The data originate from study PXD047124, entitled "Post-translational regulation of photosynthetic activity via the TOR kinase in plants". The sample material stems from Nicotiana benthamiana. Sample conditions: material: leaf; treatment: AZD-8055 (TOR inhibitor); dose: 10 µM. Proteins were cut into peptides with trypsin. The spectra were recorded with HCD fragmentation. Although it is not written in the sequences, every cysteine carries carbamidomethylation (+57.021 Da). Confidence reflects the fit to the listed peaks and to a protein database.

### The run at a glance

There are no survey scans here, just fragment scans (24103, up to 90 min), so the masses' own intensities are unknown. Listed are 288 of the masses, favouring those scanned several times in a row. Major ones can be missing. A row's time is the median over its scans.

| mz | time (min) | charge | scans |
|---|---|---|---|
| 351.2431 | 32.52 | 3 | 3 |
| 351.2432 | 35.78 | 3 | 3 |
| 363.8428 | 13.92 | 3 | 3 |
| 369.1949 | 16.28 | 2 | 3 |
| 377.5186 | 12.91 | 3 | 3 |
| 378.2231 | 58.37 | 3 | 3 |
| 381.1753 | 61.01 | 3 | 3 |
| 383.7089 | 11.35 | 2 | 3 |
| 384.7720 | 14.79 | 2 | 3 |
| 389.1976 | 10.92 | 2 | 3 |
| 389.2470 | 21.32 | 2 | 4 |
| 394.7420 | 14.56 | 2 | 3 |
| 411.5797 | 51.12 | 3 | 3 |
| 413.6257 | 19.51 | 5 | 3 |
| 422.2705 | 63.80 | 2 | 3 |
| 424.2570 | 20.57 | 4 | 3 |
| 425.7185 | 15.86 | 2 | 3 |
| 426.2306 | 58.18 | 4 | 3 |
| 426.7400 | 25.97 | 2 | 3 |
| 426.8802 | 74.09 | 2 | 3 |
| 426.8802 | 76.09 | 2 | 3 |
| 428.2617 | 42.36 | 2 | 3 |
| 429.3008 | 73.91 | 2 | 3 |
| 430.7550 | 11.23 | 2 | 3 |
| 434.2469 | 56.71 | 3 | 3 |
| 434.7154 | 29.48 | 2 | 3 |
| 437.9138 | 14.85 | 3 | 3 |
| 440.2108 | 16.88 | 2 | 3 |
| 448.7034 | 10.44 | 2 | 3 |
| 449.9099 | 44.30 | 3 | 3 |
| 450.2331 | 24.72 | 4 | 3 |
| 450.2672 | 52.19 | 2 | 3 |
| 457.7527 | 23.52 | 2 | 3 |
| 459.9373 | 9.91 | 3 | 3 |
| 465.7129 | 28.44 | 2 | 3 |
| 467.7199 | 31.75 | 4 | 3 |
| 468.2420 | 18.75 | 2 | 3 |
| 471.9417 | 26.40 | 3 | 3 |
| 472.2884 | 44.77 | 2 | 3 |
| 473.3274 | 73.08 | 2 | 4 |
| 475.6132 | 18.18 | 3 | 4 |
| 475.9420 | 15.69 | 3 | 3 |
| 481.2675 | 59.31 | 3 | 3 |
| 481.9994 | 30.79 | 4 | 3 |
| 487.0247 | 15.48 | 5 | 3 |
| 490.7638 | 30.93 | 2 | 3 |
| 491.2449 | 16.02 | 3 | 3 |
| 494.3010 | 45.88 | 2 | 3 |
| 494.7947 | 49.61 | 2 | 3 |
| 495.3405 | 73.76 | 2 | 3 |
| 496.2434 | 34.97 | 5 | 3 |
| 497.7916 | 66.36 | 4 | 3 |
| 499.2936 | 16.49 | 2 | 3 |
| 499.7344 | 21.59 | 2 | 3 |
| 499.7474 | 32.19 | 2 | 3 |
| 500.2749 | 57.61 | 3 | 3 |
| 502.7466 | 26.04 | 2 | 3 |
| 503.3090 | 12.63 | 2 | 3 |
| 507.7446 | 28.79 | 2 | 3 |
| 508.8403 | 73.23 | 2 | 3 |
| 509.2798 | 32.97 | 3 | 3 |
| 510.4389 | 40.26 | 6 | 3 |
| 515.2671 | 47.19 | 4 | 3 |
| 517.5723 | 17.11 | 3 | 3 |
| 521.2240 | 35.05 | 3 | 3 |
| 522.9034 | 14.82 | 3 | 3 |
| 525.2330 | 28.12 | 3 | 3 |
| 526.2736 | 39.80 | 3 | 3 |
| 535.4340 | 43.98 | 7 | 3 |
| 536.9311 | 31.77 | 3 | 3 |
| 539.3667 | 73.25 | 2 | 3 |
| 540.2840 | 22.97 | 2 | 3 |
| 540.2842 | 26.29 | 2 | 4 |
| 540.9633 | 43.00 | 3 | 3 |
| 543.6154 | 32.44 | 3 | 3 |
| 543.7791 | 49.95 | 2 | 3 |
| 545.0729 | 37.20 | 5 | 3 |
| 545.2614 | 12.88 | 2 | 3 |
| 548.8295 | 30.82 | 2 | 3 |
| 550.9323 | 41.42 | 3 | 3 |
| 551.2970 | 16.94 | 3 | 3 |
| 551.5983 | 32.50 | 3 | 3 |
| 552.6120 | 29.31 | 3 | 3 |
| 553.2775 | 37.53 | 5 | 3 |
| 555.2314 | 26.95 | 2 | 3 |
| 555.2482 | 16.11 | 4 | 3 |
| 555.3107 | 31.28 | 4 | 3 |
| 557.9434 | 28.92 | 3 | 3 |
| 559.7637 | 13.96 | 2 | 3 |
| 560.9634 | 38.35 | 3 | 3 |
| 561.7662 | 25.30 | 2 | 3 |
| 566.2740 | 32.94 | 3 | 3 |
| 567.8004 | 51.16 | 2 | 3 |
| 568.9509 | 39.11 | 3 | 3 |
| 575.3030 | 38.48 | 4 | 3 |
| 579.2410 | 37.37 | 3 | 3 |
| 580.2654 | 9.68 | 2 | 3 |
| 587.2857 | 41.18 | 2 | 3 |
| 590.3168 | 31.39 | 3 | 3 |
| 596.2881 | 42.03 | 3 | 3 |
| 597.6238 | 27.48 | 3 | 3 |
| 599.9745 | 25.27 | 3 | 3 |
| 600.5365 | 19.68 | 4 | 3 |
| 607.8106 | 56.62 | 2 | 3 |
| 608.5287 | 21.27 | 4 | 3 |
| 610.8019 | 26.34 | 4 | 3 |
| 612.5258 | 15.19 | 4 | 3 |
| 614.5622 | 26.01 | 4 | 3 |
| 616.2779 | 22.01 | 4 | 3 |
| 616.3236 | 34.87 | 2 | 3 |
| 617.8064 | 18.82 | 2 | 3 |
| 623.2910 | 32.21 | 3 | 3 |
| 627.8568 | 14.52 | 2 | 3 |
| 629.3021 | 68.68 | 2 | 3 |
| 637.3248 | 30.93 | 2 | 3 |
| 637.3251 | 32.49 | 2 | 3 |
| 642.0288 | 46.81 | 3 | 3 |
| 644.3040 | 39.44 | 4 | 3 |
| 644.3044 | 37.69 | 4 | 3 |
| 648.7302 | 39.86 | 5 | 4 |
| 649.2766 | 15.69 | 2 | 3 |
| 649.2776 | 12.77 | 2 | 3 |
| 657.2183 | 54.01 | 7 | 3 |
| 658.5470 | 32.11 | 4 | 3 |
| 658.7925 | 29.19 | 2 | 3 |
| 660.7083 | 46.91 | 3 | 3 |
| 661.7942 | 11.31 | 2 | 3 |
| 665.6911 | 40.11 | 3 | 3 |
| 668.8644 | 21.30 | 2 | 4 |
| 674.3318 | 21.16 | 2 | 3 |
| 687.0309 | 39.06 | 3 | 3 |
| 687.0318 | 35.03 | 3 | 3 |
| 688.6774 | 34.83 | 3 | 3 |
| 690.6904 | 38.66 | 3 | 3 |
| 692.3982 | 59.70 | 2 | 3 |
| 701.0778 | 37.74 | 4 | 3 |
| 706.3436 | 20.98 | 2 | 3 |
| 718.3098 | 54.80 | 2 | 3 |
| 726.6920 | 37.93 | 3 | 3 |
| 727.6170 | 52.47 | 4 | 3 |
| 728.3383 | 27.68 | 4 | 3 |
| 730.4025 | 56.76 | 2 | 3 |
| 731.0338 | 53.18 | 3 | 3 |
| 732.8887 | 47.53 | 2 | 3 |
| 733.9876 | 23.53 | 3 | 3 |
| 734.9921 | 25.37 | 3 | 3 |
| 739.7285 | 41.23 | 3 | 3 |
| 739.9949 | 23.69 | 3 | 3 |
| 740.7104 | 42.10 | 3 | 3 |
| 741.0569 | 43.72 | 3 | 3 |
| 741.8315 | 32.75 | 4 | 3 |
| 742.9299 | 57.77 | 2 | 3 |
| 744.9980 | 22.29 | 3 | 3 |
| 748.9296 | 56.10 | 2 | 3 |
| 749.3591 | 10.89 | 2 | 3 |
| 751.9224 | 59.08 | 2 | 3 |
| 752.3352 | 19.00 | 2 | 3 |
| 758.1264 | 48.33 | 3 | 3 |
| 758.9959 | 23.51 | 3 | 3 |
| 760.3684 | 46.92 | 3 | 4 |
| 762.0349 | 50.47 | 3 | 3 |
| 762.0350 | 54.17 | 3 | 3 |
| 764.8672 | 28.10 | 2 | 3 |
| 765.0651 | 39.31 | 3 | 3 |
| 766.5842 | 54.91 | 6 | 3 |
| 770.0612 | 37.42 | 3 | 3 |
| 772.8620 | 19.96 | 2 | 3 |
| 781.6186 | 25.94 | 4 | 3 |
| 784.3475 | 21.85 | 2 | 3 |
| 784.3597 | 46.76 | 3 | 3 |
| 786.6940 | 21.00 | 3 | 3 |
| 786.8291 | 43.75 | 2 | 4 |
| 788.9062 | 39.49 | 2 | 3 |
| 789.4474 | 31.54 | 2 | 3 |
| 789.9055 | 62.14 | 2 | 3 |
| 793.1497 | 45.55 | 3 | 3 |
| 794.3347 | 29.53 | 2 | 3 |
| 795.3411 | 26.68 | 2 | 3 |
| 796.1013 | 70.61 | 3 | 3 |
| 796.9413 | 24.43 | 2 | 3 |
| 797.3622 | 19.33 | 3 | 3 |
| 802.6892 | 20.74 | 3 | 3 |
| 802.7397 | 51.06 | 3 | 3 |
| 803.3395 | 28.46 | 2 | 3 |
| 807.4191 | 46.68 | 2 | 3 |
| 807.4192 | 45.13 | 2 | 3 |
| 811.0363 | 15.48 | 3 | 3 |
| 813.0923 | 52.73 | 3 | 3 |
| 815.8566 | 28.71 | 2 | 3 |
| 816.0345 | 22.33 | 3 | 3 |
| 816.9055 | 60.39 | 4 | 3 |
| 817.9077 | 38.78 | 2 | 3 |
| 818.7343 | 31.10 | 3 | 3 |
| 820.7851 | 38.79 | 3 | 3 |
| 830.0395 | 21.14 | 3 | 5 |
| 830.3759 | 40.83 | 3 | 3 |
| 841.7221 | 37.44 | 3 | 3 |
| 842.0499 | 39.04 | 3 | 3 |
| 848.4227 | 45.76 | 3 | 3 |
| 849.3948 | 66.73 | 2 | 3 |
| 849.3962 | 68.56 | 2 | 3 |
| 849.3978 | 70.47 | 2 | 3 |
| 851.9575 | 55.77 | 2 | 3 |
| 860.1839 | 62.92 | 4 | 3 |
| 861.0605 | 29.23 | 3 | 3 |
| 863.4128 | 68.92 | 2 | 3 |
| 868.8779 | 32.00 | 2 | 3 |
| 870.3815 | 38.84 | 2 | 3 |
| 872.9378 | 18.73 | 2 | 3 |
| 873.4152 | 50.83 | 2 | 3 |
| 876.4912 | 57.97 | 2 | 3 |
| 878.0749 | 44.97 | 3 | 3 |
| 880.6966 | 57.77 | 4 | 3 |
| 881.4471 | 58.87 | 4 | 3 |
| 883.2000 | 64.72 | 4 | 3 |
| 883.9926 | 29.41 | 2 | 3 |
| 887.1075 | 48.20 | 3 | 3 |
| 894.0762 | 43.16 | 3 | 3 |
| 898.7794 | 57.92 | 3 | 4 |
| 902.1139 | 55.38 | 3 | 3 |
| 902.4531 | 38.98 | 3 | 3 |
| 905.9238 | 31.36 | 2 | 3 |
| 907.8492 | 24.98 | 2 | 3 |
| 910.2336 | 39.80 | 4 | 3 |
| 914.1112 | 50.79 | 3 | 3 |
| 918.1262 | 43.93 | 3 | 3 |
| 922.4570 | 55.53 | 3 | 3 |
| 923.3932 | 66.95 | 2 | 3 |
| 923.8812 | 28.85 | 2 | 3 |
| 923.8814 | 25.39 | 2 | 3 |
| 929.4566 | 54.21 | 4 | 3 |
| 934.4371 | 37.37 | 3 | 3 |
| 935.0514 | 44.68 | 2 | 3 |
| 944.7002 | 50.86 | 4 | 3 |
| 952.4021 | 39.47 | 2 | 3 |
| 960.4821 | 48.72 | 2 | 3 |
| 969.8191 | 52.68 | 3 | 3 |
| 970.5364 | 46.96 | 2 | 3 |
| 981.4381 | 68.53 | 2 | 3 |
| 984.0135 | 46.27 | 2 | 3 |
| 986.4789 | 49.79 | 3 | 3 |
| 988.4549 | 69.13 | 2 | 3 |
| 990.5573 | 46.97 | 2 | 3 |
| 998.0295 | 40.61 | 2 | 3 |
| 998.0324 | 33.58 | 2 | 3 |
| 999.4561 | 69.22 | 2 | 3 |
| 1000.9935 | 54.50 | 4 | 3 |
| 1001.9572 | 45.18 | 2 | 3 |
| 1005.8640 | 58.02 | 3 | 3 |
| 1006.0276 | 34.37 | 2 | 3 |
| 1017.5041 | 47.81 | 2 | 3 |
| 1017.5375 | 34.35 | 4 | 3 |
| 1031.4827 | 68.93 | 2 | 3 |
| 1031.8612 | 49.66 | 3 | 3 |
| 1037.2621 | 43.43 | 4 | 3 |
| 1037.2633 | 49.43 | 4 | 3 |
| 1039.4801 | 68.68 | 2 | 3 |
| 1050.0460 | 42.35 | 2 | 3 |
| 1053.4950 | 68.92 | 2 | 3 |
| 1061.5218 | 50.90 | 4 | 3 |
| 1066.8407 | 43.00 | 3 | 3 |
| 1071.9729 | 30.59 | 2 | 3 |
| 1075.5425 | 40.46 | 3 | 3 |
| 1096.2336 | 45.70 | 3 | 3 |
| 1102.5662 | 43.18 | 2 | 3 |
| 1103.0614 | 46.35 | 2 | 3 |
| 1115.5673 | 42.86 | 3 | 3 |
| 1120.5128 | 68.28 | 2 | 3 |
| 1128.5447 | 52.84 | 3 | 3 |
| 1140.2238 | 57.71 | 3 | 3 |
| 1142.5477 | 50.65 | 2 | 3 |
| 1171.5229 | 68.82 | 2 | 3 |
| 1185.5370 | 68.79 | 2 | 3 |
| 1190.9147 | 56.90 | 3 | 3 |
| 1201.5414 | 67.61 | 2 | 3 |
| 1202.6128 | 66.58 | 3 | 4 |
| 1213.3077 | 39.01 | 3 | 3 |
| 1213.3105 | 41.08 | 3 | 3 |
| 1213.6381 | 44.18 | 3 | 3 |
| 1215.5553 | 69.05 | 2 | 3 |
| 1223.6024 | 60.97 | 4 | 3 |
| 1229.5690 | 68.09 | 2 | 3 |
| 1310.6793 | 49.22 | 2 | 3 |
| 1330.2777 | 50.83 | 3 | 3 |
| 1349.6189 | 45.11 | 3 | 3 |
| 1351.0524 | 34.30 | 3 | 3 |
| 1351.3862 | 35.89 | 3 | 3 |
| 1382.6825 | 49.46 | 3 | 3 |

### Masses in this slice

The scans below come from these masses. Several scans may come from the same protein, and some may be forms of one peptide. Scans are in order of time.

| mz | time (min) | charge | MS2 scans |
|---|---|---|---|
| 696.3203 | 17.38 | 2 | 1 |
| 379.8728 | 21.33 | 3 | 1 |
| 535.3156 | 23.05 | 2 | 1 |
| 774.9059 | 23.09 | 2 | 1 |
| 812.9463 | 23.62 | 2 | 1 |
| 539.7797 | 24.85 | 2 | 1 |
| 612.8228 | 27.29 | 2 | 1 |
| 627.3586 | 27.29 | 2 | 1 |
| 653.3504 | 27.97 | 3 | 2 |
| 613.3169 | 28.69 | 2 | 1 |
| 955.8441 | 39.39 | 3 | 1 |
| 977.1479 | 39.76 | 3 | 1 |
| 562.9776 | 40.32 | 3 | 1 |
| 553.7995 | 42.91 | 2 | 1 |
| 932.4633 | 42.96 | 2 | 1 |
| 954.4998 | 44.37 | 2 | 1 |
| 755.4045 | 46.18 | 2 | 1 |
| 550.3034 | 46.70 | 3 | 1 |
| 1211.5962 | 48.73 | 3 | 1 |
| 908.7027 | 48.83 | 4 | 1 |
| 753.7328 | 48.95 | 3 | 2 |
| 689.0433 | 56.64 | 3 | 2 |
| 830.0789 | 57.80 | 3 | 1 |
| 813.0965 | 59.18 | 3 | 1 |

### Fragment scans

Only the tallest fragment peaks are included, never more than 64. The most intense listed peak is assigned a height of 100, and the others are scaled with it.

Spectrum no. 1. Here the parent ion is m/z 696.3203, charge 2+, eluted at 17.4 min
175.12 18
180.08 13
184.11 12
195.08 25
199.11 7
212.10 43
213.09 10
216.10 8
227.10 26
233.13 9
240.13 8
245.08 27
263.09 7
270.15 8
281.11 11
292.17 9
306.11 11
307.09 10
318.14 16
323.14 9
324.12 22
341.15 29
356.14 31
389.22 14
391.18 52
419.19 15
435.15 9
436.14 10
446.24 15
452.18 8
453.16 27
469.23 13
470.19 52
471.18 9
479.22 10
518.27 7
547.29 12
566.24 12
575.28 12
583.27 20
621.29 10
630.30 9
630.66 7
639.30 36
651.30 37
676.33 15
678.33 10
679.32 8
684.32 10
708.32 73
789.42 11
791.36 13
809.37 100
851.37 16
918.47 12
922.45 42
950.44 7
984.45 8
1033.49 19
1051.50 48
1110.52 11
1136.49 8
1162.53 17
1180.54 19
Explained peaks: 263.09: y2 | 391.18: y3 | 651.30: y5 | 708.32: y6 | 809.37: y7 | 922.45: y8 | 1051.50: y9 | 1180.54: y10 | 639.30: y11(2+) | 212.10: b2 | 341.15: b3 | 470.19: b4 | 583.27: b5 | 684.32: b6 | 245.08: y2-H2O | 791.36: y7-H2O | 1033.49: y9-H2O | 1162.53: y10-H2O | 195.08: b2-NH3 | 323.14: b3-H2O | 324.12: b3-NH3 | 452.18: b4-H2O | 453.16: b4-NH3 | 566.24: b5-NH3 | 621.29: b11-NH3(2+) | 184.11: a2 | 199.11: internal PE-CO | 227.10: internal PE | 292.17: internal YK | 318.14: internal GPY | 356.14: internal PEE | 389.22: internal PYK | 419.19: internal TGPY | 446.24: internal GPYK | 469.23: internal PEEI
Potential peptides:
1) NPEEITGPYKED (99%)
From: 2-hydroxyacyl-CoA lyase (LOC104211662, A0A1U7V9V6, Nicotiana sylvestris)

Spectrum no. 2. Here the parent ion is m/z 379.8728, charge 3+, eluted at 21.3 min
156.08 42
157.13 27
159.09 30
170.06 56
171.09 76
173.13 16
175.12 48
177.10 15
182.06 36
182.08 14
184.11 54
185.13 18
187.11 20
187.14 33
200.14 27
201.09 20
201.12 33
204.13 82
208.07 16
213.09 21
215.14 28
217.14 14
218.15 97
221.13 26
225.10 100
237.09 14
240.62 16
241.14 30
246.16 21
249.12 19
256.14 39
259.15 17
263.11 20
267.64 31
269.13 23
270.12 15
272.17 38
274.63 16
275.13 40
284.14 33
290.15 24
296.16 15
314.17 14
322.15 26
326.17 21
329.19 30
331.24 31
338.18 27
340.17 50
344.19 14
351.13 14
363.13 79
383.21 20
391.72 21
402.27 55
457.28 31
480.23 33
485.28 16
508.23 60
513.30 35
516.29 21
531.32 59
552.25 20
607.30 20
Explained peaks: 218.15: y2 | 331.24: y3 | 402.27: y4 | 531.32: y5 | 225.10: b2 | 322.15: b3 | 508.23: b4 | 607.30: b5 | 200.14: y2-H2O | 201.12: y2-NH3 | 513.30: y5-H2O | 480.23: a4 | 296.16: internal EAL-H2O | 314.17: internal EAL | 383.21: internal PWV | 159.09: immonium W
Potential peptides:
1) SHPWVEALAK (99%)
From: 2-hydroxyacyl-CoA lyase (LOC104211662, A0A1U7V9V6, Nicotiana sylvestris)

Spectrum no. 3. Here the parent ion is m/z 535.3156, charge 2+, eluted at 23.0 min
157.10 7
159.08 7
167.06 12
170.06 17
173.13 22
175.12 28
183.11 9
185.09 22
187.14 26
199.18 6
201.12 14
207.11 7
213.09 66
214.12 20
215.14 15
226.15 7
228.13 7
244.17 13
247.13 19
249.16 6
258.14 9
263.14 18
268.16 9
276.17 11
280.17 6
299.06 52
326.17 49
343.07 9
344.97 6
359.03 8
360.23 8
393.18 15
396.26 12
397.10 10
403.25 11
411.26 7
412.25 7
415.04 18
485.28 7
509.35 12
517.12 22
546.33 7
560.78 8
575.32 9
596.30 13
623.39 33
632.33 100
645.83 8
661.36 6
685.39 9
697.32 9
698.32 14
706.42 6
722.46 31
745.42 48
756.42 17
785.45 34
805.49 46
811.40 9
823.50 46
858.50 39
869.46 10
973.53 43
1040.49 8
Explained peaks: 247.13: y2 | 226.15: b2 | 396.26: b4 | 509.35: b5 | 623.39: b6 | 722.46: b7 | 823.50: b8 | 412.25: b8(2+) | 756.42: y7-NH3 | 280.17: b3-NH3 | 805.49: b8-H2O | 403.25: b8-H2O(2+) | 268.16: internal PAV
Potential peptides:
1) KPAVINVTID (99%)
From: 2-hydroxyacyl-CoA lyase (LOC104211662, A0A1U7V9V6, Nicotiana sylvestris)

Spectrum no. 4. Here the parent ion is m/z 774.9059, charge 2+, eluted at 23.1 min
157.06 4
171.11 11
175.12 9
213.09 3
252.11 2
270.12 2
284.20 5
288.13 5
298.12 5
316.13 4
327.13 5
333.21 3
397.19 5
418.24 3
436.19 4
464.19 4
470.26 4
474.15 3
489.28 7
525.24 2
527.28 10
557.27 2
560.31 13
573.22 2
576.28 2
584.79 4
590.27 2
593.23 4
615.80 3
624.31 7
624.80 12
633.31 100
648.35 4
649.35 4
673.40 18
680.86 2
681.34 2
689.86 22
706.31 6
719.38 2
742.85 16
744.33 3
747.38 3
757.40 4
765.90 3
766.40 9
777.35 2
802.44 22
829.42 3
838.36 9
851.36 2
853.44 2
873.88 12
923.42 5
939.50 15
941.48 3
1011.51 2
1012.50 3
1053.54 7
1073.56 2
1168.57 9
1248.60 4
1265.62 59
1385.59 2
Explained peaks: 175.12: y1 | 418.24: y4 | 489.28: y5 | 560.31: y6 | 673.40: y7 | 802.44: y8 | 939.50: y9 | 470.26: y9(2+) | 1053.54: y10 | 527.28: y10(2+) | 1168.57: y11 | 584.79: y11(2+) | 1265.62: y12 | 633.31: y12(2+) | 689.86: y13(2+) | 171.11: b2 | 284.20: b3 | 747.38: b7 | 576.28: y11-NH3(2+) | 1248.60: y12-NH3 | 624.31: y12-H2O(2+) | 624.80: y12-NH3(2+) | 680.86: y13-H2O(2+) | 681.34: y13-NH3(2+) | 719.38: a7 | 765.90: prec-H2O(2+) | 766.40: prec-NH3(2+) | 213.09: internal PD | 252.11: internal NH | 327.13: internal PDN | 464.19: internal PDNH | 593.23: internal PDNHE | 706.31: internal PDNHEL
Potential peptides:
1) GLLPDNHELAATAAR (90%)
From: 2-hydroxyacyl-CoA lyase (LOC104211662, A0A1U7V9V6, Nicotiana sylvestris)

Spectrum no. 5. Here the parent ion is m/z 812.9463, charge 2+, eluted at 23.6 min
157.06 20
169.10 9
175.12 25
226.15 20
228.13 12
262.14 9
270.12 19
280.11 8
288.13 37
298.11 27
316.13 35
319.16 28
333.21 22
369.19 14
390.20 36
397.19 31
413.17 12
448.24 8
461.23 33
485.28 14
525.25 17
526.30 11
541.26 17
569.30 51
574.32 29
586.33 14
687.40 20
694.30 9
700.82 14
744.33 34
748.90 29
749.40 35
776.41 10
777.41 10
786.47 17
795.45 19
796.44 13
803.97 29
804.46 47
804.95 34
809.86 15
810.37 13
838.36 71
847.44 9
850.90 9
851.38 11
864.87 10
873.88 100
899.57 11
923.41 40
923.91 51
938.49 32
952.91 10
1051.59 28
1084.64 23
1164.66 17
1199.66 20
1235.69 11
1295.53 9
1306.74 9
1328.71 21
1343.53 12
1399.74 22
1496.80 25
Explained peaks: 262.14: y2 | 319.16: y3 | 390.20: y4 | 461.23: y5 | 574.32: y6 | 687.40: y7 | 786.47: y8 | 899.57: y9 | 1084.64: y11 | 1199.66: y12 | 1328.71: y13 | 1399.74: y14 | 1496.80: y15 | 748.90: y15(2+) | 226.15: b2 | 541.26: b5 | 938.49: b9 | 1051.59: b10 | 526.30: b10(2+) | 1164.66: b11 | 1235.69: b12 | 1306.74: b13 | 413.17: internal PAED | 749.40: y15(2+) iso1
Potential peptides:
1) KPAEDGQLVILAAGDK (99%)
From: Glyoxylate/succinic semialdehyde reductase 1 (LOC104217511, A0A1U7VVX0, Nicotiana sylvestris)

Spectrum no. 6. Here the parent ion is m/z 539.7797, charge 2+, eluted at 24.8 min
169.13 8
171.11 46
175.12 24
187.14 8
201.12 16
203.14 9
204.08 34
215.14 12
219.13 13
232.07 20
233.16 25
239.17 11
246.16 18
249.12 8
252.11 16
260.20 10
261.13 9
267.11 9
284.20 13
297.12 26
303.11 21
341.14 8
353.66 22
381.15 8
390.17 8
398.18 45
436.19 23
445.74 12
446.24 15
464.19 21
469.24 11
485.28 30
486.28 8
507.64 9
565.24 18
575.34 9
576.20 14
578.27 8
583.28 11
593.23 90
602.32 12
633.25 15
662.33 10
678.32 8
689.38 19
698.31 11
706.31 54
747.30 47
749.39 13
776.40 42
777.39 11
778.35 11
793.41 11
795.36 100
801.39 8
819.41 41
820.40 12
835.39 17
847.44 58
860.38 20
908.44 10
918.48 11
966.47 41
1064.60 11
Relative to scan 4, the neutral mass is about 470.25 Da lighter. Recurring here: scan 4's b2 and b3. Shifted by that mass: scan 4's y7 to 203.14 (y2 here), y9 to 469.24 (y4 here), y10 to 583.28 (y5 here), y11 to 698.31 (y6 here), y12 to 795.36 (y7 here).
Explained peaks: 203.14: y2 | 469.24: y4 | 583.28: y5 | 698.31: y6 | 795.36: y7 | 398.18: y7(2+) | 908.44: y8 | 171.11: b2 | 284.20: b3 | 341.14: y6-NH3(2+) | 381.15: internal NHE | 464.19: internal PDNH | 593.23: internal PDNHE | 706.31: internal PDNHEL
Potential peptides:
1) GLLPDNHELA (99%)
From: 2-hydroxyacyl-CoA lyase (LOC104211662, A0A1U7V9V6, Nicotiana sylvestris)

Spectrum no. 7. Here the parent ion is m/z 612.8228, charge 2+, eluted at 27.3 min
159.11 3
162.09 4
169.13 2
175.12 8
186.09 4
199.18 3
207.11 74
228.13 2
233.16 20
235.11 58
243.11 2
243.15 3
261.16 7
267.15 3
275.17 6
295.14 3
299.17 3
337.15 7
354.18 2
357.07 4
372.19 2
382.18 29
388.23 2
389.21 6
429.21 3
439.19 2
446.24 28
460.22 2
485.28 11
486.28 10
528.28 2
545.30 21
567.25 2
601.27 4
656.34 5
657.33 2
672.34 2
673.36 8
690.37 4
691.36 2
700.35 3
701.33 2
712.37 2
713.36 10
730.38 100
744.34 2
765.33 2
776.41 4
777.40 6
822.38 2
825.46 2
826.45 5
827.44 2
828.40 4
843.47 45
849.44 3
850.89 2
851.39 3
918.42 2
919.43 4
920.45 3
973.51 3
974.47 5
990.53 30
Explained peaks: 275.17: y3 | 389.21: y4 | 446.24: y5 | 545.30: y6 | 673.36: y7 | 730.38: y8 | 843.47: y9 | 990.53: y10 | 235.11: b2 | 382.18: b3 | 372.19: y4-NH3 | 429.21: y5-NH3 | 528.28: y6-NH3 | 656.34: y7-NH3 | 713.36: y8-NH3 | 826.45: y9-NH3 | 973.51: y10-NH3 | 207.11: a2 | 354.18: a3 | 186.09: internal GQ | 228.13: internal QV | 233.16: internal FL-CO | 243.11: internal NGA | 261.16: internal FL | 267.15: internal FF-CO | 295.14: internal FF | 299.17: internal LGQ
Potential peptides:
1) SFFLGQVGNGAK (99%)
From: Glyoxylate/succinic semialdehyde reductase 1 (LOC104217511, A0A1U7VVX0, Nicotiana sylvestris)

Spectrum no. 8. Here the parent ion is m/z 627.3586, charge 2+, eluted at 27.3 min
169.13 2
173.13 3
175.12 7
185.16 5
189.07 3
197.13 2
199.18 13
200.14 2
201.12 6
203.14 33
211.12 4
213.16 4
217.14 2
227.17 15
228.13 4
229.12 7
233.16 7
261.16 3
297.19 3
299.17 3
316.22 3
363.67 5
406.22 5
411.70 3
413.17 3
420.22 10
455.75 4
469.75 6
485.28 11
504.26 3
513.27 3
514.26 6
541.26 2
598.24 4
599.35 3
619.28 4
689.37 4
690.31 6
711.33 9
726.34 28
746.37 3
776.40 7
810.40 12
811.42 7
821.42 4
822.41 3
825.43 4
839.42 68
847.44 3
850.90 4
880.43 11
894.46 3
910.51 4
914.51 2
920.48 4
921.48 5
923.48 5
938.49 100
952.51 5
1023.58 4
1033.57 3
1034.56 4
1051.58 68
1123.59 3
Compared with scan 5, the neutral mass is about 371.18 Da lighter. Recurring here: that scan's b5, b9 and b10. Moved by the same mass: that scan's y7 to 316.22 (y3 here).
Explained peaks: 203.14: y2 | 316.22: y3 | 297.19: b3 | 541.26: b5 | 726.34: b7 | 363.67: b7(2+) | 839.42: b8 | 420.22: b8(2+) | 938.49: b9 | 469.75: b9(2+) | 1051.58: b10 | 821.42: b8-H2O | 822.41: b8-NH3 | 411.70: b8-NH3(2+) | 920.48: b9-H2O | 1033.57: b10-H2O | 1034.56: b10-NH3 | 513.27: a5 | 1023.58: a10 | 185.16: internal LV-CO | 199.18: internal IL-CO | 213.16: internal LV | 227.17: internal IL | 299.17: internal GQL | 413.17: internal PAED
Potential peptides:
1) KPAEDGQLVILA (99%)
From: Glyoxylate/succinic semialdehyde reductase 1 (LOC104217511, A0A1U7VVX0, Nicotiana sylvestris)

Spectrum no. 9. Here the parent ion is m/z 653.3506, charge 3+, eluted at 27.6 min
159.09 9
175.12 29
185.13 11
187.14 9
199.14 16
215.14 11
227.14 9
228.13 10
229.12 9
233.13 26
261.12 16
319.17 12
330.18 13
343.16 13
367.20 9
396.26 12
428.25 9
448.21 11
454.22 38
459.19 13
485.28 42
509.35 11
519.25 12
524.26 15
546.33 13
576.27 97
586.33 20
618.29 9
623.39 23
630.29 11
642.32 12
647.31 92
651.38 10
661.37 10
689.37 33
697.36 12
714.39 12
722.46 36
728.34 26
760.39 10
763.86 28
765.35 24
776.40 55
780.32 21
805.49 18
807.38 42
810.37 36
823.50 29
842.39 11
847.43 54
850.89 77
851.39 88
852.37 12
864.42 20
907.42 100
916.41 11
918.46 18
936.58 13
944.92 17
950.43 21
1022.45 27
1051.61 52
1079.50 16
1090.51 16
Against scan 3, the neutral mass is about 888.41 Da heavier. Recurring here: scan 3's b4, b5, b6, b7 and b8.
Explained peaks: 175.12: y1 | 319.17: y3 | 448.21: y4 | 519.25: y5 | 576.27: y6 | 647.31: y7 | 810.37: y8 | 907.42: y9 | 454.22: y9(2+) | 1022.45: y10 | 396.26: b4 | 509.35: b5 | 623.39: b6 | 722.46: b7 | 823.50: b8 | 936.58: b9 | 1051.61: b10 | 630.29: y7-NH3 | 805.49: b8-H2O | 187.14: internal TI-CO | 215.14: internal TI | 228.13: internal IN | 229.12: internal ID | 233.13: internal PY-CO | 261.12: internal PY | 428.25: internal INVT
Potential peptides:
1) KPAVINVTIDPYAGAESGR (99%)
From: 2-hydroxyacyl-CoA lyase (LOC104211662, A0A1U7V9V6, Nicotiana sylvestris)

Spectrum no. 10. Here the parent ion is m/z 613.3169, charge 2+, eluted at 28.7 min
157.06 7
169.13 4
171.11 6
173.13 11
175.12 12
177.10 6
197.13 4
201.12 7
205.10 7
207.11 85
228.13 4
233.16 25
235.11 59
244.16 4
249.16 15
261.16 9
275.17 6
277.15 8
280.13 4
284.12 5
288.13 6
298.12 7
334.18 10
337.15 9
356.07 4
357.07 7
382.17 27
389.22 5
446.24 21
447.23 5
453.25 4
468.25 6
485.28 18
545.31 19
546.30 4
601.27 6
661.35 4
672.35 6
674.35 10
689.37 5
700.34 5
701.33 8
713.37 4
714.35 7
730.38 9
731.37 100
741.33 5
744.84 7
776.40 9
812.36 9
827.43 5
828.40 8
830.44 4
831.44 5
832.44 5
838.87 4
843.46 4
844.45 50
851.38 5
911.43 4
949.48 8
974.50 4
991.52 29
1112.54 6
Relative to scan 7, the neutral mass is about 0.99 Da heavier. The peaks in common include that scan's b2, b3, y3, y4, y5 and y6. Moved by the same mass: that scan's y7 to 674.35, y8 to 731.37, y9 to 844.45, y10 to 991.52.
Explained peaks: 275.17: y3 | 389.22: y4 | 446.24: y5 | 545.31: y6 | 674.35: y7 | 731.37: y8 | 844.45: y9 | 991.52: y10 | 235.11: b2 | 382.17: b3 | 201.12: y2-NH3 | 714.35: y8-NH3 | 827.43: y9-NH3 | 974.50: y10-NH3 | 207.11: a2 | 171.11: internal LG | 233.16: internal FL-CO | 261.16: internal FL
Potential peptides:
1) SFFLGQ[Deamidated]VGNGAK (99%)
From: Glyoxylate/succinic semialdehyde reductase 1 (LOC104217511, A0A1U7VVX0, Nicotiana sylvestris)

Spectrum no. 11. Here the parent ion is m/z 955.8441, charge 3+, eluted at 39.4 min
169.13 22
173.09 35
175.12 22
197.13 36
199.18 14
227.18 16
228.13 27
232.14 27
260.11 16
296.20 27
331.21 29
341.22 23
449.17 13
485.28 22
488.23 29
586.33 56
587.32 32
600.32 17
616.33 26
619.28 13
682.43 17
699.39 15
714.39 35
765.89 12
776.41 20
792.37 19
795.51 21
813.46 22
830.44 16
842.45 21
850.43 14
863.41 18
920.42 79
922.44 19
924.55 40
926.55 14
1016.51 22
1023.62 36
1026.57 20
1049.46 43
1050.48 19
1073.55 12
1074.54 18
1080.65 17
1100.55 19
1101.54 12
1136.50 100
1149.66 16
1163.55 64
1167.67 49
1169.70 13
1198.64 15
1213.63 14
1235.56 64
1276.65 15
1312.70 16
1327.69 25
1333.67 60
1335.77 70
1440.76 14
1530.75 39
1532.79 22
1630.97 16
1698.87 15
Explained peaks: 175.12: y1 | 232.14: y2 | 331.21: y3 | 792.37: y7 | 863.41: y8 | 920.42: y9 | 1049.46: y10 | 1136.50: y11 | 1235.56: y12 | 1530.75: y15 | 765.89: y15(2+) | 1698.87: y17 | 227.18: b2 | 682.43: b6 | 795.51: b7 | 924.55: b8 | 1023.62: b9 | 1080.65: b10 | 1167.67: b11 | 1335.77: b13 | 1630.97: b16 | 1149.66: b11-H2O | 199.18: a2 | 169.13: internal PV-CO | 197.13: internal PV | 296.20: internal PVV
Potential peptides:
1) IIRDAILQ[Deamidated]VGSPAPVVVSEGANTMDVGR (99%)
From: 2-hydroxyacyl-CoA lyase (LOC104211662, A0A1U7V9V6, Nicotiana sylvestris)

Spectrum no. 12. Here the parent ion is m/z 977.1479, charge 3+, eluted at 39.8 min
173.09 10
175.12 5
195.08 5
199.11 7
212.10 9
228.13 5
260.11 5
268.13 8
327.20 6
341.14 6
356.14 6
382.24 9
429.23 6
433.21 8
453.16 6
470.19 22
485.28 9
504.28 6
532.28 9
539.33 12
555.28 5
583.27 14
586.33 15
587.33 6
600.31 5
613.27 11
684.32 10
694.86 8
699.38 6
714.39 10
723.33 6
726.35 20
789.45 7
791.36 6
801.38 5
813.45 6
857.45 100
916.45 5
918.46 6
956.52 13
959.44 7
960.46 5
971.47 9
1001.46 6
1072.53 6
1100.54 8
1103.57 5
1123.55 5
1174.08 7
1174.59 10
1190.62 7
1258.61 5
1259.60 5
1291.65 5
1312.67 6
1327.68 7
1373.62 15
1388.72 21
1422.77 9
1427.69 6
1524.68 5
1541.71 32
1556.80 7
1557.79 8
Relative to scan 1, the neutral mass is about 1537.80 Da heavier. Shared peaks include scan 1's b2, b3, b4, b5 and b6.
Explained peaks: 382.24: y3 | 857.45: y8 | 429.23: y8(2+) | 956.52: y9 | 1103.57: y10 | 1190.62: y11 | 1291.65: y12 | 1388.72: y13 | 694.86: y13(2+) | 1556.80: y15 | 1123.55: y21(2+) | 1174.08: y22(2+) | 212.10: b2 | 341.14: b3 | 470.19: b4 | 583.27: b5 | 684.32: b6 | 1001.46: b9 | 1258.61: b11 | 1373.62: b12 | 1541.71: b14 | 195.08: b2-NH3 | 453.16: b4-NH3 | 723.33: b7-H2O | 1524.68: b14-NH3 | 555.28: a5 | 971.47: prec-NH3(3+) | 199.11: internal PT | 356.14: internal PEE | 433.21: internal PTSF | 532.28: internal PTSFV | 613.27: internal PGASYH | 1174.59: y22(2+) iso1 | 1557.79: y15 iso1
Potential peptides:
1) NPEEITGPYKEDPAPTSFVPGASYHLL (99%)
From: 2-hydroxyacyl-CoA lyase (LOC104211662, A0A1U7V9V6, Nicotiana sylvestris)

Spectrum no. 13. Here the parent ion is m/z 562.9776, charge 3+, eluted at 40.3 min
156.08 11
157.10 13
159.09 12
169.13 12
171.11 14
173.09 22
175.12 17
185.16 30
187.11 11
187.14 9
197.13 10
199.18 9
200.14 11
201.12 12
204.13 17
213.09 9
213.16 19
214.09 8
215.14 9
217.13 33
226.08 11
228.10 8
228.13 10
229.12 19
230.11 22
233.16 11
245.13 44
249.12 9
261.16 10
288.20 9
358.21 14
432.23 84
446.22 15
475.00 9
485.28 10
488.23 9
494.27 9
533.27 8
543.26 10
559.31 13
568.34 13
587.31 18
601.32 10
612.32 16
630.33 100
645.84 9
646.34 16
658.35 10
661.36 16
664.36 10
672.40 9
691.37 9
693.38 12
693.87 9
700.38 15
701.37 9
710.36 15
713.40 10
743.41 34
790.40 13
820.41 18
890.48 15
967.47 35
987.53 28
Explained peaks: 204.13: y2 | 432.23: y4 | 533.27: y5 | 630.33: y6 | 743.41: y7 | 890.48: y8 | 987.53: y9 | 494.27: y9(2+) | 213.16: b2 | 587.31: b6 | 700.38: b7 | 187.11: y2-NH3 | 612.32: y6-H2O | 664.36: y13-H2O(2+) | 185.16: a2 | 559.31: a6 | 358.21: internal IPF
Potential peptides:
1) LVESTGIPFLPTPMGK (99%)
From: 2-hydroxyacyl-CoA lyase (LOC104211662, A0A1U7V9V6, Nicotiana sylvestris)

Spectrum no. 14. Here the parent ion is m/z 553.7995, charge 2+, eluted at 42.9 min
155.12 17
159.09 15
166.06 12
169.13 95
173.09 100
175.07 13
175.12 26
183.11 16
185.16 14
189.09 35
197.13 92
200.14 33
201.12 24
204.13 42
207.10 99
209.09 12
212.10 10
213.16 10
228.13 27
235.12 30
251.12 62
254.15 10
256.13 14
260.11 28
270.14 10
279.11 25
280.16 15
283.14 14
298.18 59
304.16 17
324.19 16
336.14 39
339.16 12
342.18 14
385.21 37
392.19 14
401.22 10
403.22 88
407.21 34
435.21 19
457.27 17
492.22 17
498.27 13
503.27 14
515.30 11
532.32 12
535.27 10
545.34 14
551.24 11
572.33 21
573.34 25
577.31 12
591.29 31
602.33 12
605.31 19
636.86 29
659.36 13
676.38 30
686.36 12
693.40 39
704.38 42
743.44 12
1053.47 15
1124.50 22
Explained peaks: 207.10: y2 | 403.22: y4 | 279.11: b2 | 336.14: b3 | 435.21: b4 | 591.29: b6 | 704.38: b7 | 189.09: y2-H2O | 385.21: y4-H2O | 686.36: b7-H2O | 251.12: a2 | 407.21: a4 | 676.38: a7 | 280.16: internal PVT-H2O | 298.18: internal PVT | 304.16: internal FGV
Potential peptides:
1) MFGVVGIPVTS (99%)
From: 2-hydroxyacyl-CoA lyase (LOC104211662, A0A1U7V9V6, Nicotiana sylvestris)

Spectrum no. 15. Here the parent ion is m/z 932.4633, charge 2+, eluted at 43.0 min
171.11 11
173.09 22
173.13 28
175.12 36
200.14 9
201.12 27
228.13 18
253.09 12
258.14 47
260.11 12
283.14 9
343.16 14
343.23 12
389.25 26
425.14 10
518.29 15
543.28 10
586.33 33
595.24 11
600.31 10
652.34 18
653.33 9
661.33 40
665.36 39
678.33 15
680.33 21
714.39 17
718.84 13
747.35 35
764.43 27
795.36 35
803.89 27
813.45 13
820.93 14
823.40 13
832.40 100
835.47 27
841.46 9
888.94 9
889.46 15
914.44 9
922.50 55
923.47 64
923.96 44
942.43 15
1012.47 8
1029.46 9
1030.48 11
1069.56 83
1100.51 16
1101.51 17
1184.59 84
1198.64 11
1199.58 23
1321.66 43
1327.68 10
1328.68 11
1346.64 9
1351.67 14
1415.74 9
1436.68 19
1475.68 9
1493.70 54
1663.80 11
Explained peaks: 175.12: y1 | 389.25: y3 | 518.29: y4 | 665.36: y5 | 764.43: y6 | 835.47: y7 | 922.50: y8 | 1069.56: y9 | 1184.59: y10 | 1321.66: y11 | 661.33: y11(2+) | 1436.68: y12 | 718.84: y12(2+) | 1493.70: y13 | 747.35: y13(2+) | 803.89: y14(2+) | 1663.80: y15 | 832.40: y15(2+) | 888.94: y16(2+) | 201.12: b2 | 258.14: b3 | 543.28: b6 | 680.33: b7 | 795.36: b8 | 942.43: b9 | 1029.46: b10 | 1100.51: b11 | 1199.58: b12 | 1346.64: b13 | 1475.68: b14 | 823.40: y15-H2O(2+) | 173.13: a2 | 652.34: a7 | 923.96: prec-NH3(2+) | 171.11: internal LG | 228.13: internal GLG | 253.09: internal DH | 343.16: internal GLGD | 425.14: internal GDHD | 1101.51: b11 iso1
Potential peptides:
1) SLGLGDHDFSAVFETIR (99%)
From: Glyoxylate/succinic semialdehyde reductase 1 (LOC104217511, A0A1U7VVX0, Nicotiana sylvestris)

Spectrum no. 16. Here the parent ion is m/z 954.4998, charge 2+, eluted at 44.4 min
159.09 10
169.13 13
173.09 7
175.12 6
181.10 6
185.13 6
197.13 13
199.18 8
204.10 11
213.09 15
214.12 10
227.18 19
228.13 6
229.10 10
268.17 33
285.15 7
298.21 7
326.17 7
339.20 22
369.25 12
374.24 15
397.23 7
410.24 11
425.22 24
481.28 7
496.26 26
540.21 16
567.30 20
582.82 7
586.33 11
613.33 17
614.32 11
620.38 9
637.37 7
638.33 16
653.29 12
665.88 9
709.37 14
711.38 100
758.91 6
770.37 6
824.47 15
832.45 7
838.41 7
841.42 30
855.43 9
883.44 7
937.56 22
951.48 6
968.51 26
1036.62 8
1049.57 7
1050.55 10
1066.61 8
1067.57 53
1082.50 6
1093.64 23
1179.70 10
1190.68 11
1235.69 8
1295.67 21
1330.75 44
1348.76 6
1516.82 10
Explained peaks: 204.10: y2 | 613.33: y7 | 841.42: y9 | 185.13: b2 | 298.21: b3 | 369.25: b4 | 968.51: b10 | 1067.57: b11 | 1295.67: b13 | 951.48: b10-NH3 | 1049.57: b11-H2O | 1050.55: b11-NH3 | 214.12: internal AAA | 268.17: internal AVP | 285.15: internal NAV | 339.20: internal PVAA | 410.24: internal PVAAA | 425.22: internal VPMP | 481.28: internal PVAAAA | 496.26: internal PMPVA | 567.30: internal PMPVAA
Potential peptides:
1) LALALGDENAVPMPVAAAAN (90%)
From: Glyoxylate/succinic semialdehyde reductase 1 (LOC104217511, A0A1U7VVX0, Nicotiana sylvestris)

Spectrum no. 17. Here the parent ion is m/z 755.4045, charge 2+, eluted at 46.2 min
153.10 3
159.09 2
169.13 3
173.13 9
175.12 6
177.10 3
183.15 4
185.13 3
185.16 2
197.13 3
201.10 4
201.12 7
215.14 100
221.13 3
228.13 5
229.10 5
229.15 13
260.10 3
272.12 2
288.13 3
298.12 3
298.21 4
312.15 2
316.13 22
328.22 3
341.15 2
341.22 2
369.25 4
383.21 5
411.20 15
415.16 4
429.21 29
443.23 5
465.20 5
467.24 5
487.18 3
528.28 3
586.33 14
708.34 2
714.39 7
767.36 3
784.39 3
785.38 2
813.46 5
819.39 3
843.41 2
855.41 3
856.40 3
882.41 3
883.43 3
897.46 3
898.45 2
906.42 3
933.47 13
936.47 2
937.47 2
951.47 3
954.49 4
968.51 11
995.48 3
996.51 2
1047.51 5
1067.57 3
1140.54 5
Compared with scan 16, the neutral mass is about 398.19 Da lighter. Shared peaks include scan 16's b2, b3, b4, b10 and b11. Shifted by that mass: that scan's b13 to 897.46 (b9 here), y7 to 215.14 (y2 here), y9 to 443.23 (y4 here).
Explained peaks: 215.14: y2 | 443.23: y4 | 185.13: b2 | 298.21: b3 | 369.25: b4 | 897.46: b9 | 968.51: b10 | 1067.57: b11 | 197.13: y2-H2O | 951.47: b10-NH3
Potential peptides:
1) LALALGDENAVPMPV (99%)
From: Glyoxylate/succinic semialdehyde reductase 1 (LOC104217511, A0A1U7VVX0, Nicotiana sylvestris)

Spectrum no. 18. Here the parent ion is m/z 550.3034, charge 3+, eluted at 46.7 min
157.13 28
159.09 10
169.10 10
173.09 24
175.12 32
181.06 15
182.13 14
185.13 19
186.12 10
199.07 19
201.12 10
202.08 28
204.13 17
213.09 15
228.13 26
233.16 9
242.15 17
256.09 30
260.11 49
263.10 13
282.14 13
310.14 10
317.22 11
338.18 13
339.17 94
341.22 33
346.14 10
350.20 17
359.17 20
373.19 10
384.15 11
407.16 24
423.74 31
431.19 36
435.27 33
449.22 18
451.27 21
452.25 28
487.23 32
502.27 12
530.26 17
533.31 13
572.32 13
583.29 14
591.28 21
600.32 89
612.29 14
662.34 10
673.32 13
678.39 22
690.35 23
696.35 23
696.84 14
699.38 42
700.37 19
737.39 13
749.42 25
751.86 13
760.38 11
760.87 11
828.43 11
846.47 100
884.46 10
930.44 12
Explained peaks: 204.13: y2 | 317.22: y3 | 678.39: y6 | 749.42: y7 | 846.47: y8 | 423.74: y8(2+) | 185.13: b2 | 591.28: b5 | 690.35: b6 | 186.12: y2-H2O | 673.32: b6-NH3 | 157.13: a2 | 341.22: internal QVL | 407.16: internal YDQ | 431.19: internal PAFD | 530.26: internal PAFDV
Potential peptides:
1) ALYDQVLPAFDVLGK (99%)
From: Glyoxylate/succinic semialdehyde reductase 1 (LOC104217511, A0A1U7VVX0, Nicotiana sylvestris)

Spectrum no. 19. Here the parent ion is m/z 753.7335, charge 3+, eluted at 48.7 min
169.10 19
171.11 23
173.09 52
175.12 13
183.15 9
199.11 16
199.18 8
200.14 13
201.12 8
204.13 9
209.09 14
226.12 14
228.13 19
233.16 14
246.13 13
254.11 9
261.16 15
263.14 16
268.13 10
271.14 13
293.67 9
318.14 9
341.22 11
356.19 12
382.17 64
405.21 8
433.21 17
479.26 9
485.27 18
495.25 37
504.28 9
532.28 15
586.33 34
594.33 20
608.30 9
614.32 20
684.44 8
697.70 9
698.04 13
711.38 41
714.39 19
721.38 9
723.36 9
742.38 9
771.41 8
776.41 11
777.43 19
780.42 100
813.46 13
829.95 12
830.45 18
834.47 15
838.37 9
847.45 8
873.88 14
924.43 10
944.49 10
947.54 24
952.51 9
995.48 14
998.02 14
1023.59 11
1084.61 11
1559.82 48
Explained peaks: 204.13: y2 | 261.16: y3 | 479.26: y5 | 608.30: y6 | 721.38: y7 | 834.47: y8 | 1084.61: y10 | 1559.82: y15 | 780.42: y15(2+) | 829.95: y16(2+) | 697.70: y20(3+) | 169.10: b2 | 771.41: y15-H2O(2+) | 226.12: internal PGA | 433.21: internal PTSF | 698.04: y20(3+) iso1 | 830.45: y16(2+) iso1
Potential peptides:
1) PAPTSFVPGASYHLLIEAFGGK (98%)
From: 2-hydroxyacyl-CoA lyase (LOC104211662, A0A1U7V9V6, Nicotiana sylvestris)

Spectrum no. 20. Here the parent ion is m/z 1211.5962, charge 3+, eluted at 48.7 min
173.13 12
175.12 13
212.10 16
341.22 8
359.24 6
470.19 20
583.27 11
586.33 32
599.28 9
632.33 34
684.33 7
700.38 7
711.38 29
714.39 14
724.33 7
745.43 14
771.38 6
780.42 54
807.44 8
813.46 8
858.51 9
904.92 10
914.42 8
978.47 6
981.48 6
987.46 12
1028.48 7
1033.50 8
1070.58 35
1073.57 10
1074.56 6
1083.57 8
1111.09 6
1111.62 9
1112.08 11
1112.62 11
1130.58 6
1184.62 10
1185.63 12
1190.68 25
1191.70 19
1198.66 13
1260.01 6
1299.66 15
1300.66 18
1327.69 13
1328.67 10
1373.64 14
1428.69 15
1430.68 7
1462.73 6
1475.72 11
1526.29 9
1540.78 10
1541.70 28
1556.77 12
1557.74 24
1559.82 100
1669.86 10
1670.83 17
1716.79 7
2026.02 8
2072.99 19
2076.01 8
Explained peaks: 1559.82: y15 | 780.42: y15(2+) | 212.10: b2 | 470.19: b4 | 583.27: b5 | 684.33: b6 | 1373.64: b12 | 1541.70: b14 | 987.46: b18(2+) | 2072.99: b19 | 904.92: b17-H2O(2+) | 978.47: b18-H2O(2+) | 1028.48: b19-NH3(2+)
Potential peptides:
1) NPEEITGPYKEDPAPTSFVPGASYHLLIEAFGGK with an M+1 precursor (60%)
From: 2-hydroxyacyl-CoA lyase (LOC104211662, A0A1U7V9V6, Nicotiana sylvestris), if the peptide is right

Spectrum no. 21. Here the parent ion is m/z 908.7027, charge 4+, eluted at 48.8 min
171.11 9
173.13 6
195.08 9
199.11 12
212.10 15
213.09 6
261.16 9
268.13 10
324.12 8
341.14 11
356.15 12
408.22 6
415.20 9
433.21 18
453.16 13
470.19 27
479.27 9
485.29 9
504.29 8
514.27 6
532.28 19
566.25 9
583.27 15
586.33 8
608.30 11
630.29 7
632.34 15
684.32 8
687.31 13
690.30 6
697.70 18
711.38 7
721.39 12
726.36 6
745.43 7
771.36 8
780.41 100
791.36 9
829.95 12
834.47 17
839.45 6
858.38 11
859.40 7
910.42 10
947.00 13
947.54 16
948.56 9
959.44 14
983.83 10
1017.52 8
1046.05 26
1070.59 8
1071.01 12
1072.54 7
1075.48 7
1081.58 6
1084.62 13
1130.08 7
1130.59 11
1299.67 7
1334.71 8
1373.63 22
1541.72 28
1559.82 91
Relative to scan 12, the neutral mass is about 702.36 Da heavier. Shared peaks include that scan's b2, b3, b4, b5, b6, b12 and b14. Moved by the same mass, divided by the ion's charge: that scan's y3 to 1084.62 (y10 here), y8 to 1559.82 (y15 here), y8(2+) to 780.41 (y15(2+) here), y13(2+) to 1046.05 (y20(2+) here).
Explained peaks: 261.16: y3 | 408.22: y4 | 479.27: y5 | 608.30: y6 | 721.39: y7 | 834.47: y8 | 1084.62: y10 | 1334.71: y12 | 1559.82: y15 | 780.41: y15(2+) | 829.95: y16(2+) | 947.00: y18(2+) | 1046.05: y20(2+) | 697.70: y20(3+) | 212.10: b2 | 341.14: b3 | 470.19: b4 | 583.27: b5 | 684.32: b6 | 1373.63: b12 | 687.31: b12(2+) | 1541.72: b14 | 771.36: b14(2+) | 195.08: b2-NH3 | 324.12: b3-NH3 | 453.16: b4-NH3 | 566.25: b5-NH3 | 171.11: internal PT-CO | 199.11: internal PT | 213.09: internal DP | 356.15: internal PEE | 433.21: internal PTSF | 532.28: internal PTSFV
Potential peptides:
1) NPEEITGPYKEDPAPTSFVPGASYHLLIEAFGGK (99%)
From: 2-hydroxyacyl-CoA lyase (LOC104211662, A0A1U7V9V6, Nicotiana sylvestris)

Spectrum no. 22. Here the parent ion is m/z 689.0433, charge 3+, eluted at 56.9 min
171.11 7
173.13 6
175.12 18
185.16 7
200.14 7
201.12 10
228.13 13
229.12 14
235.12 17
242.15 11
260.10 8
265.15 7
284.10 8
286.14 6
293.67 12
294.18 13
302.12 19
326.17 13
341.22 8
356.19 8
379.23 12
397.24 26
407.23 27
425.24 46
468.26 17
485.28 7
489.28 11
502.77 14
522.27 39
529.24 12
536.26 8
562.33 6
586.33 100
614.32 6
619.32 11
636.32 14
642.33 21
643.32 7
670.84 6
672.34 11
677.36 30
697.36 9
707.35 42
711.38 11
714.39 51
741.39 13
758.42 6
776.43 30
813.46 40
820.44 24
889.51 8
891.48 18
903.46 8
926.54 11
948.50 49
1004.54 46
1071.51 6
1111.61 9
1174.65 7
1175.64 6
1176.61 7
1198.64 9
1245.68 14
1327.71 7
Explained peaks: 294.18: y2 | 522.27: y4 | 636.32: y5 | 707.35: y6 | 820.44: y7 | 891.48: y8 | 948.50: y9 | 1176.61: y11 | 235.12: b2 | 562.33: b5 | 677.36: b6 | 776.43: b7 | 889.51: b8 | 1004.54: b9 | 502.77: b9(2+) | 1174.65: b11 | 1245.68: b12 | 758.42: b7-H2O | 242.15: internal LGA | 286.14: internal DLG
Potential peptides:
1) PHTLLDVLDLGAIANPMFK (99%)
From: Glyoxylate/succinic semialdehyde reductase 1 (LOC104217511, A0A1U7VVX0, Nicotiana sylvestris)

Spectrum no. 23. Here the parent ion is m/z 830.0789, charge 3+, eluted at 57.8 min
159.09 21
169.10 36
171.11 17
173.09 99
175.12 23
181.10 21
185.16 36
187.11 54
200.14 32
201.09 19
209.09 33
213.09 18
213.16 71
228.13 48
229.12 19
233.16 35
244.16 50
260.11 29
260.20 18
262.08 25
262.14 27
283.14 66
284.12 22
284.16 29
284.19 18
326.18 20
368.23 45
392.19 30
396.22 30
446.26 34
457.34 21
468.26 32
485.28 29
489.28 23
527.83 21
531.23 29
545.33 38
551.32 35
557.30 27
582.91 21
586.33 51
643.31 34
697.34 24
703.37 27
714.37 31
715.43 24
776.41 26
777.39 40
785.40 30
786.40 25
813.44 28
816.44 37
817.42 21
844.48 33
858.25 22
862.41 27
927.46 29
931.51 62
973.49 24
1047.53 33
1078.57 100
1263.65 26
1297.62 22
Explained peaks: 262.14: y2 | 446.26: y4 | 545.33: y5 | 715.43: y7 | 844.48: y8 | 931.51: y9 | 1078.57: y10 | 1263.65: y12 | 213.16: b2 | 185.16: a2
Potential peptides:
1) LVVNMIM[Oxidation]GSMMNAFSEGIVLADK with an M+2 precursor (40%)
2) LVVNMIMGSMM[Oxidation]NAFSEGIVLADK with an M+2 precursor (30%)
3) LVVNMIMGSM[Oxidation]MNAFSEGIVLADK with an M+2 precursor (20%)
4) LVVNM[Oxidation]IMGSMMNAFSEGIVLADK with an M+2 precursor (5%)
Too few site-determining ions to place the modification firmly.
From: a variant or close relative of Glyoxylate/succinic semialdehyde reductase 1 (LOC104217511, A0A1U7VVX0, Nicotiana sylvestris)

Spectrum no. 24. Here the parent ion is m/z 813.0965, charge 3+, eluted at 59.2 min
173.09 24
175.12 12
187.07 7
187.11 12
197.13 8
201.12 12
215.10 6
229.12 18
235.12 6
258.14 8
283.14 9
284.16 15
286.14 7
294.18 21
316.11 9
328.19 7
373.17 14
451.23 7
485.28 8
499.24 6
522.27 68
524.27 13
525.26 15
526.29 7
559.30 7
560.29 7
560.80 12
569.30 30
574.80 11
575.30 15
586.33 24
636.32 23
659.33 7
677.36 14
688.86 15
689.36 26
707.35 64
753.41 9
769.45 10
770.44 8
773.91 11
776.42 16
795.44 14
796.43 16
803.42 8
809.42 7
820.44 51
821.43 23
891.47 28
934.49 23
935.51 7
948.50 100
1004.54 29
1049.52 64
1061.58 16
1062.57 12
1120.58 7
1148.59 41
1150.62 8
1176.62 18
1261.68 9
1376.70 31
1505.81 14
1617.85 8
Compared with scan 22, the neutral mass is about 372.16 Da heavier. Recurring here: scan 22's y2, y4, y5, y6, y7, y8, y9 and y11. Shifted by that mass: scan 22's b5 to 934.49 (b9 here), b6 to 1049.52 (b10 here), b7 to 1148.59 (b11 here), b8 to 1261.68 (b12 here), b9 to 1376.70 (b13 here).
Explained peaks: 294.18: y2 | 522.27: y4 | 636.32: y5 | 707.35: y6 | 820.44: y7 | 891.47: y8 | 948.50: y9 | 1061.58: y10 | 1176.62: y11 | 258.14: b3 | 373.17: b4 | 821.43: b8 | 934.49: b9 | 1049.52: b10 | 525.26: b10(2+) | 1148.59: b11 | 574.80: b11(2+) | 1261.68: b12 | 1376.70: b13 | 688.86: b13(2+) | 773.91: b15(2+) | 1617.85: b16 | 809.42: b16(2+) | 803.42: b8-H2O | 187.11: internal DV-CO | 201.12: internal LD-CO | 215.10: internal DV | 229.12: internal LD | 235.12: internal PH | 283.14: internal ANP | 286.14: internal GLD | 328.19: internal LDV | 677.36: internal PHTLLD | 575.30: b11(2+) iso1
Potential peptides:
1) SGLDPHTLLDVLDLGAIANPMFK (99%)
From: Glyoxylate/succinic semialdehyde reductase 1 (LOC104217511, A0A1U7VVX0, Nicotiana sylvestris)

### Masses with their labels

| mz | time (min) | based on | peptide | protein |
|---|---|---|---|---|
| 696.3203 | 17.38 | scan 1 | NPEEITGPYKED | 2-hydroxyacyl-CoA lyase (A0A1U7V9V6) |
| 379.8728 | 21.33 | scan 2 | SHPWVEALAK | 2-hydroxyacyl-CoA lyase (A0A1U7V9V6) |
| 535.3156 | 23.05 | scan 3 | KPAVINVTID | 2-hydroxyacyl-CoA lyase (A0A1U7V9V6) |
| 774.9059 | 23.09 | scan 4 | GLLPDNHELAATAAR | 2-hydroxyacyl-CoA lyase (A0A1U7V9V6) |
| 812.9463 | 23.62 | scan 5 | KPAEDGQLVILAAGDK | Glyoxylate/succinic semialdehyde reductase 1 (A0A1U7VVX0) |
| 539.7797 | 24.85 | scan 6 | GLLPDNHELA | 2-hydroxyacyl-CoA lyase (A0A1U7V9V6) |
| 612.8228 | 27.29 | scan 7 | SFFLGQVGNGAK | Glyoxylate/succinic semialdehyde reductase 1 (A0A1U7VVX0) |
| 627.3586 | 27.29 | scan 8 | KPAEDGQLVILA | Glyoxylate/succinic semialdehyde reductase 1 (A0A1U7VVX0) |
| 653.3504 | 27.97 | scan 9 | KPAVINVTIDPYAGAESGR | 2-hydroxyacyl-CoA lyase (A0A1U7V9V6) |
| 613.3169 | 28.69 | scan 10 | SFFLGQ[Deamidated]VGNGAK | Glyoxylate/succinic semialdehyde reductase 1 (A0A1U7VVX0) |
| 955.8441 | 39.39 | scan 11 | IIRDAILQ[Deamidated]VGSPAPVVVSEGANTMDVGR | 2-hydroxyacyl-CoA lyase (A0A1U7V9V6) |
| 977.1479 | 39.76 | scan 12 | NPEEITGPYKEDPAPTSFVPGASYHLL | 2-hydroxyacyl-CoA lyase (A0A1U7V9V6) |
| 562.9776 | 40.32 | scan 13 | LVESTGIPFLPTPMGK | 2-hydroxyacyl-CoA lyase (A0A1U7V9V6) |
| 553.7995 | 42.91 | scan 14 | MFGVVGIPVTS | 2-hydroxyacyl-CoA lyase (A0A1U7V9V6) |
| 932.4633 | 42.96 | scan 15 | SLGLGDHDFSAVFETIR | Glyoxylate/succinic semialdehyde reductase 1 (A0A1U7VVX0) |
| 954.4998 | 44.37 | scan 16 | LALALGDENAVPMPVAAAAN | Glyoxylate/succinic semialdehyde reductase 1 (A0A1U7VVX0) |
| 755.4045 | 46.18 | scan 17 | LALALGDENAVPMPV | Glyoxylate/succinic semialdehyde reductase 1 (A0A1U7VVX0) |
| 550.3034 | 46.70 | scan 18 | ALYDQVLPAFDVLGK | Glyoxylate/succinic semialdehyde reductase 1 (A0A1U7VVX0) |
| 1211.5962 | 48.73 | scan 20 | NPEEITGPYKEDPAPTSFVPGASYHLLIEAFGGK with an M+1 precursor (uncertain) | 2-hydroxyacyl-CoA lyase (A0A1U7V9V6), if the peptide is right |
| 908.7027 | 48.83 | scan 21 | NPEEITGPYKEDPAPTSFVPGASYHLLIEAFGGK | 2-hydroxyacyl-CoA lyase (A0A1U7V9V6) |
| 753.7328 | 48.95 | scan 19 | PAPTSFVPGASYHLLIEAFGGK | 2-hydroxyacyl-CoA lyase (A0A1U7V9V6) |
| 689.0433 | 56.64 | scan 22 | PHTLLDVLDLGAIANPMFK | Glyoxylate/succinic semialdehyde reductase 1 (A0A1U7VVX0) |
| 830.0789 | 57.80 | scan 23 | LVVNMIM[Oxidation]GSMMNAFSEGIVLADK with an M+2 precursor (site uncertain) | a variant or close relative of Glyoxylate/succinic semialdehyde reductase 1 (A0A1U7VVX0) |
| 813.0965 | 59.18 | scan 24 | SGLDPHTLLDVLDLGAIANPMFK | Glyoxylate/succinic semialdehyde reductase 1 (A0A1U7VVX0) |

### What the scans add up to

- Scans 1, 2, 3, 4, 6, 9, 11, 12, 13, 14, 19 and 21: 12 peptides of 2-hydroxyacyl-CoA lyase (LOC104211662, A0A1U7V9V6, Nicotiana sylvestris). These scans cover residues 11-21, 222-252, 331-340, 368-395, 477-510 and 532-550 of its 555 residues. Scan 20 may belong here too.
- Scans 5, 7, 8, 10, 15, 16, 17, 18, 22, 23 and 24: 10 peptides of Glyoxylate/succinic semialdehyde reductase 1 (LOC104217511, A0A1U7VVX0, Nicotiana sylvestris) or of its close relatives.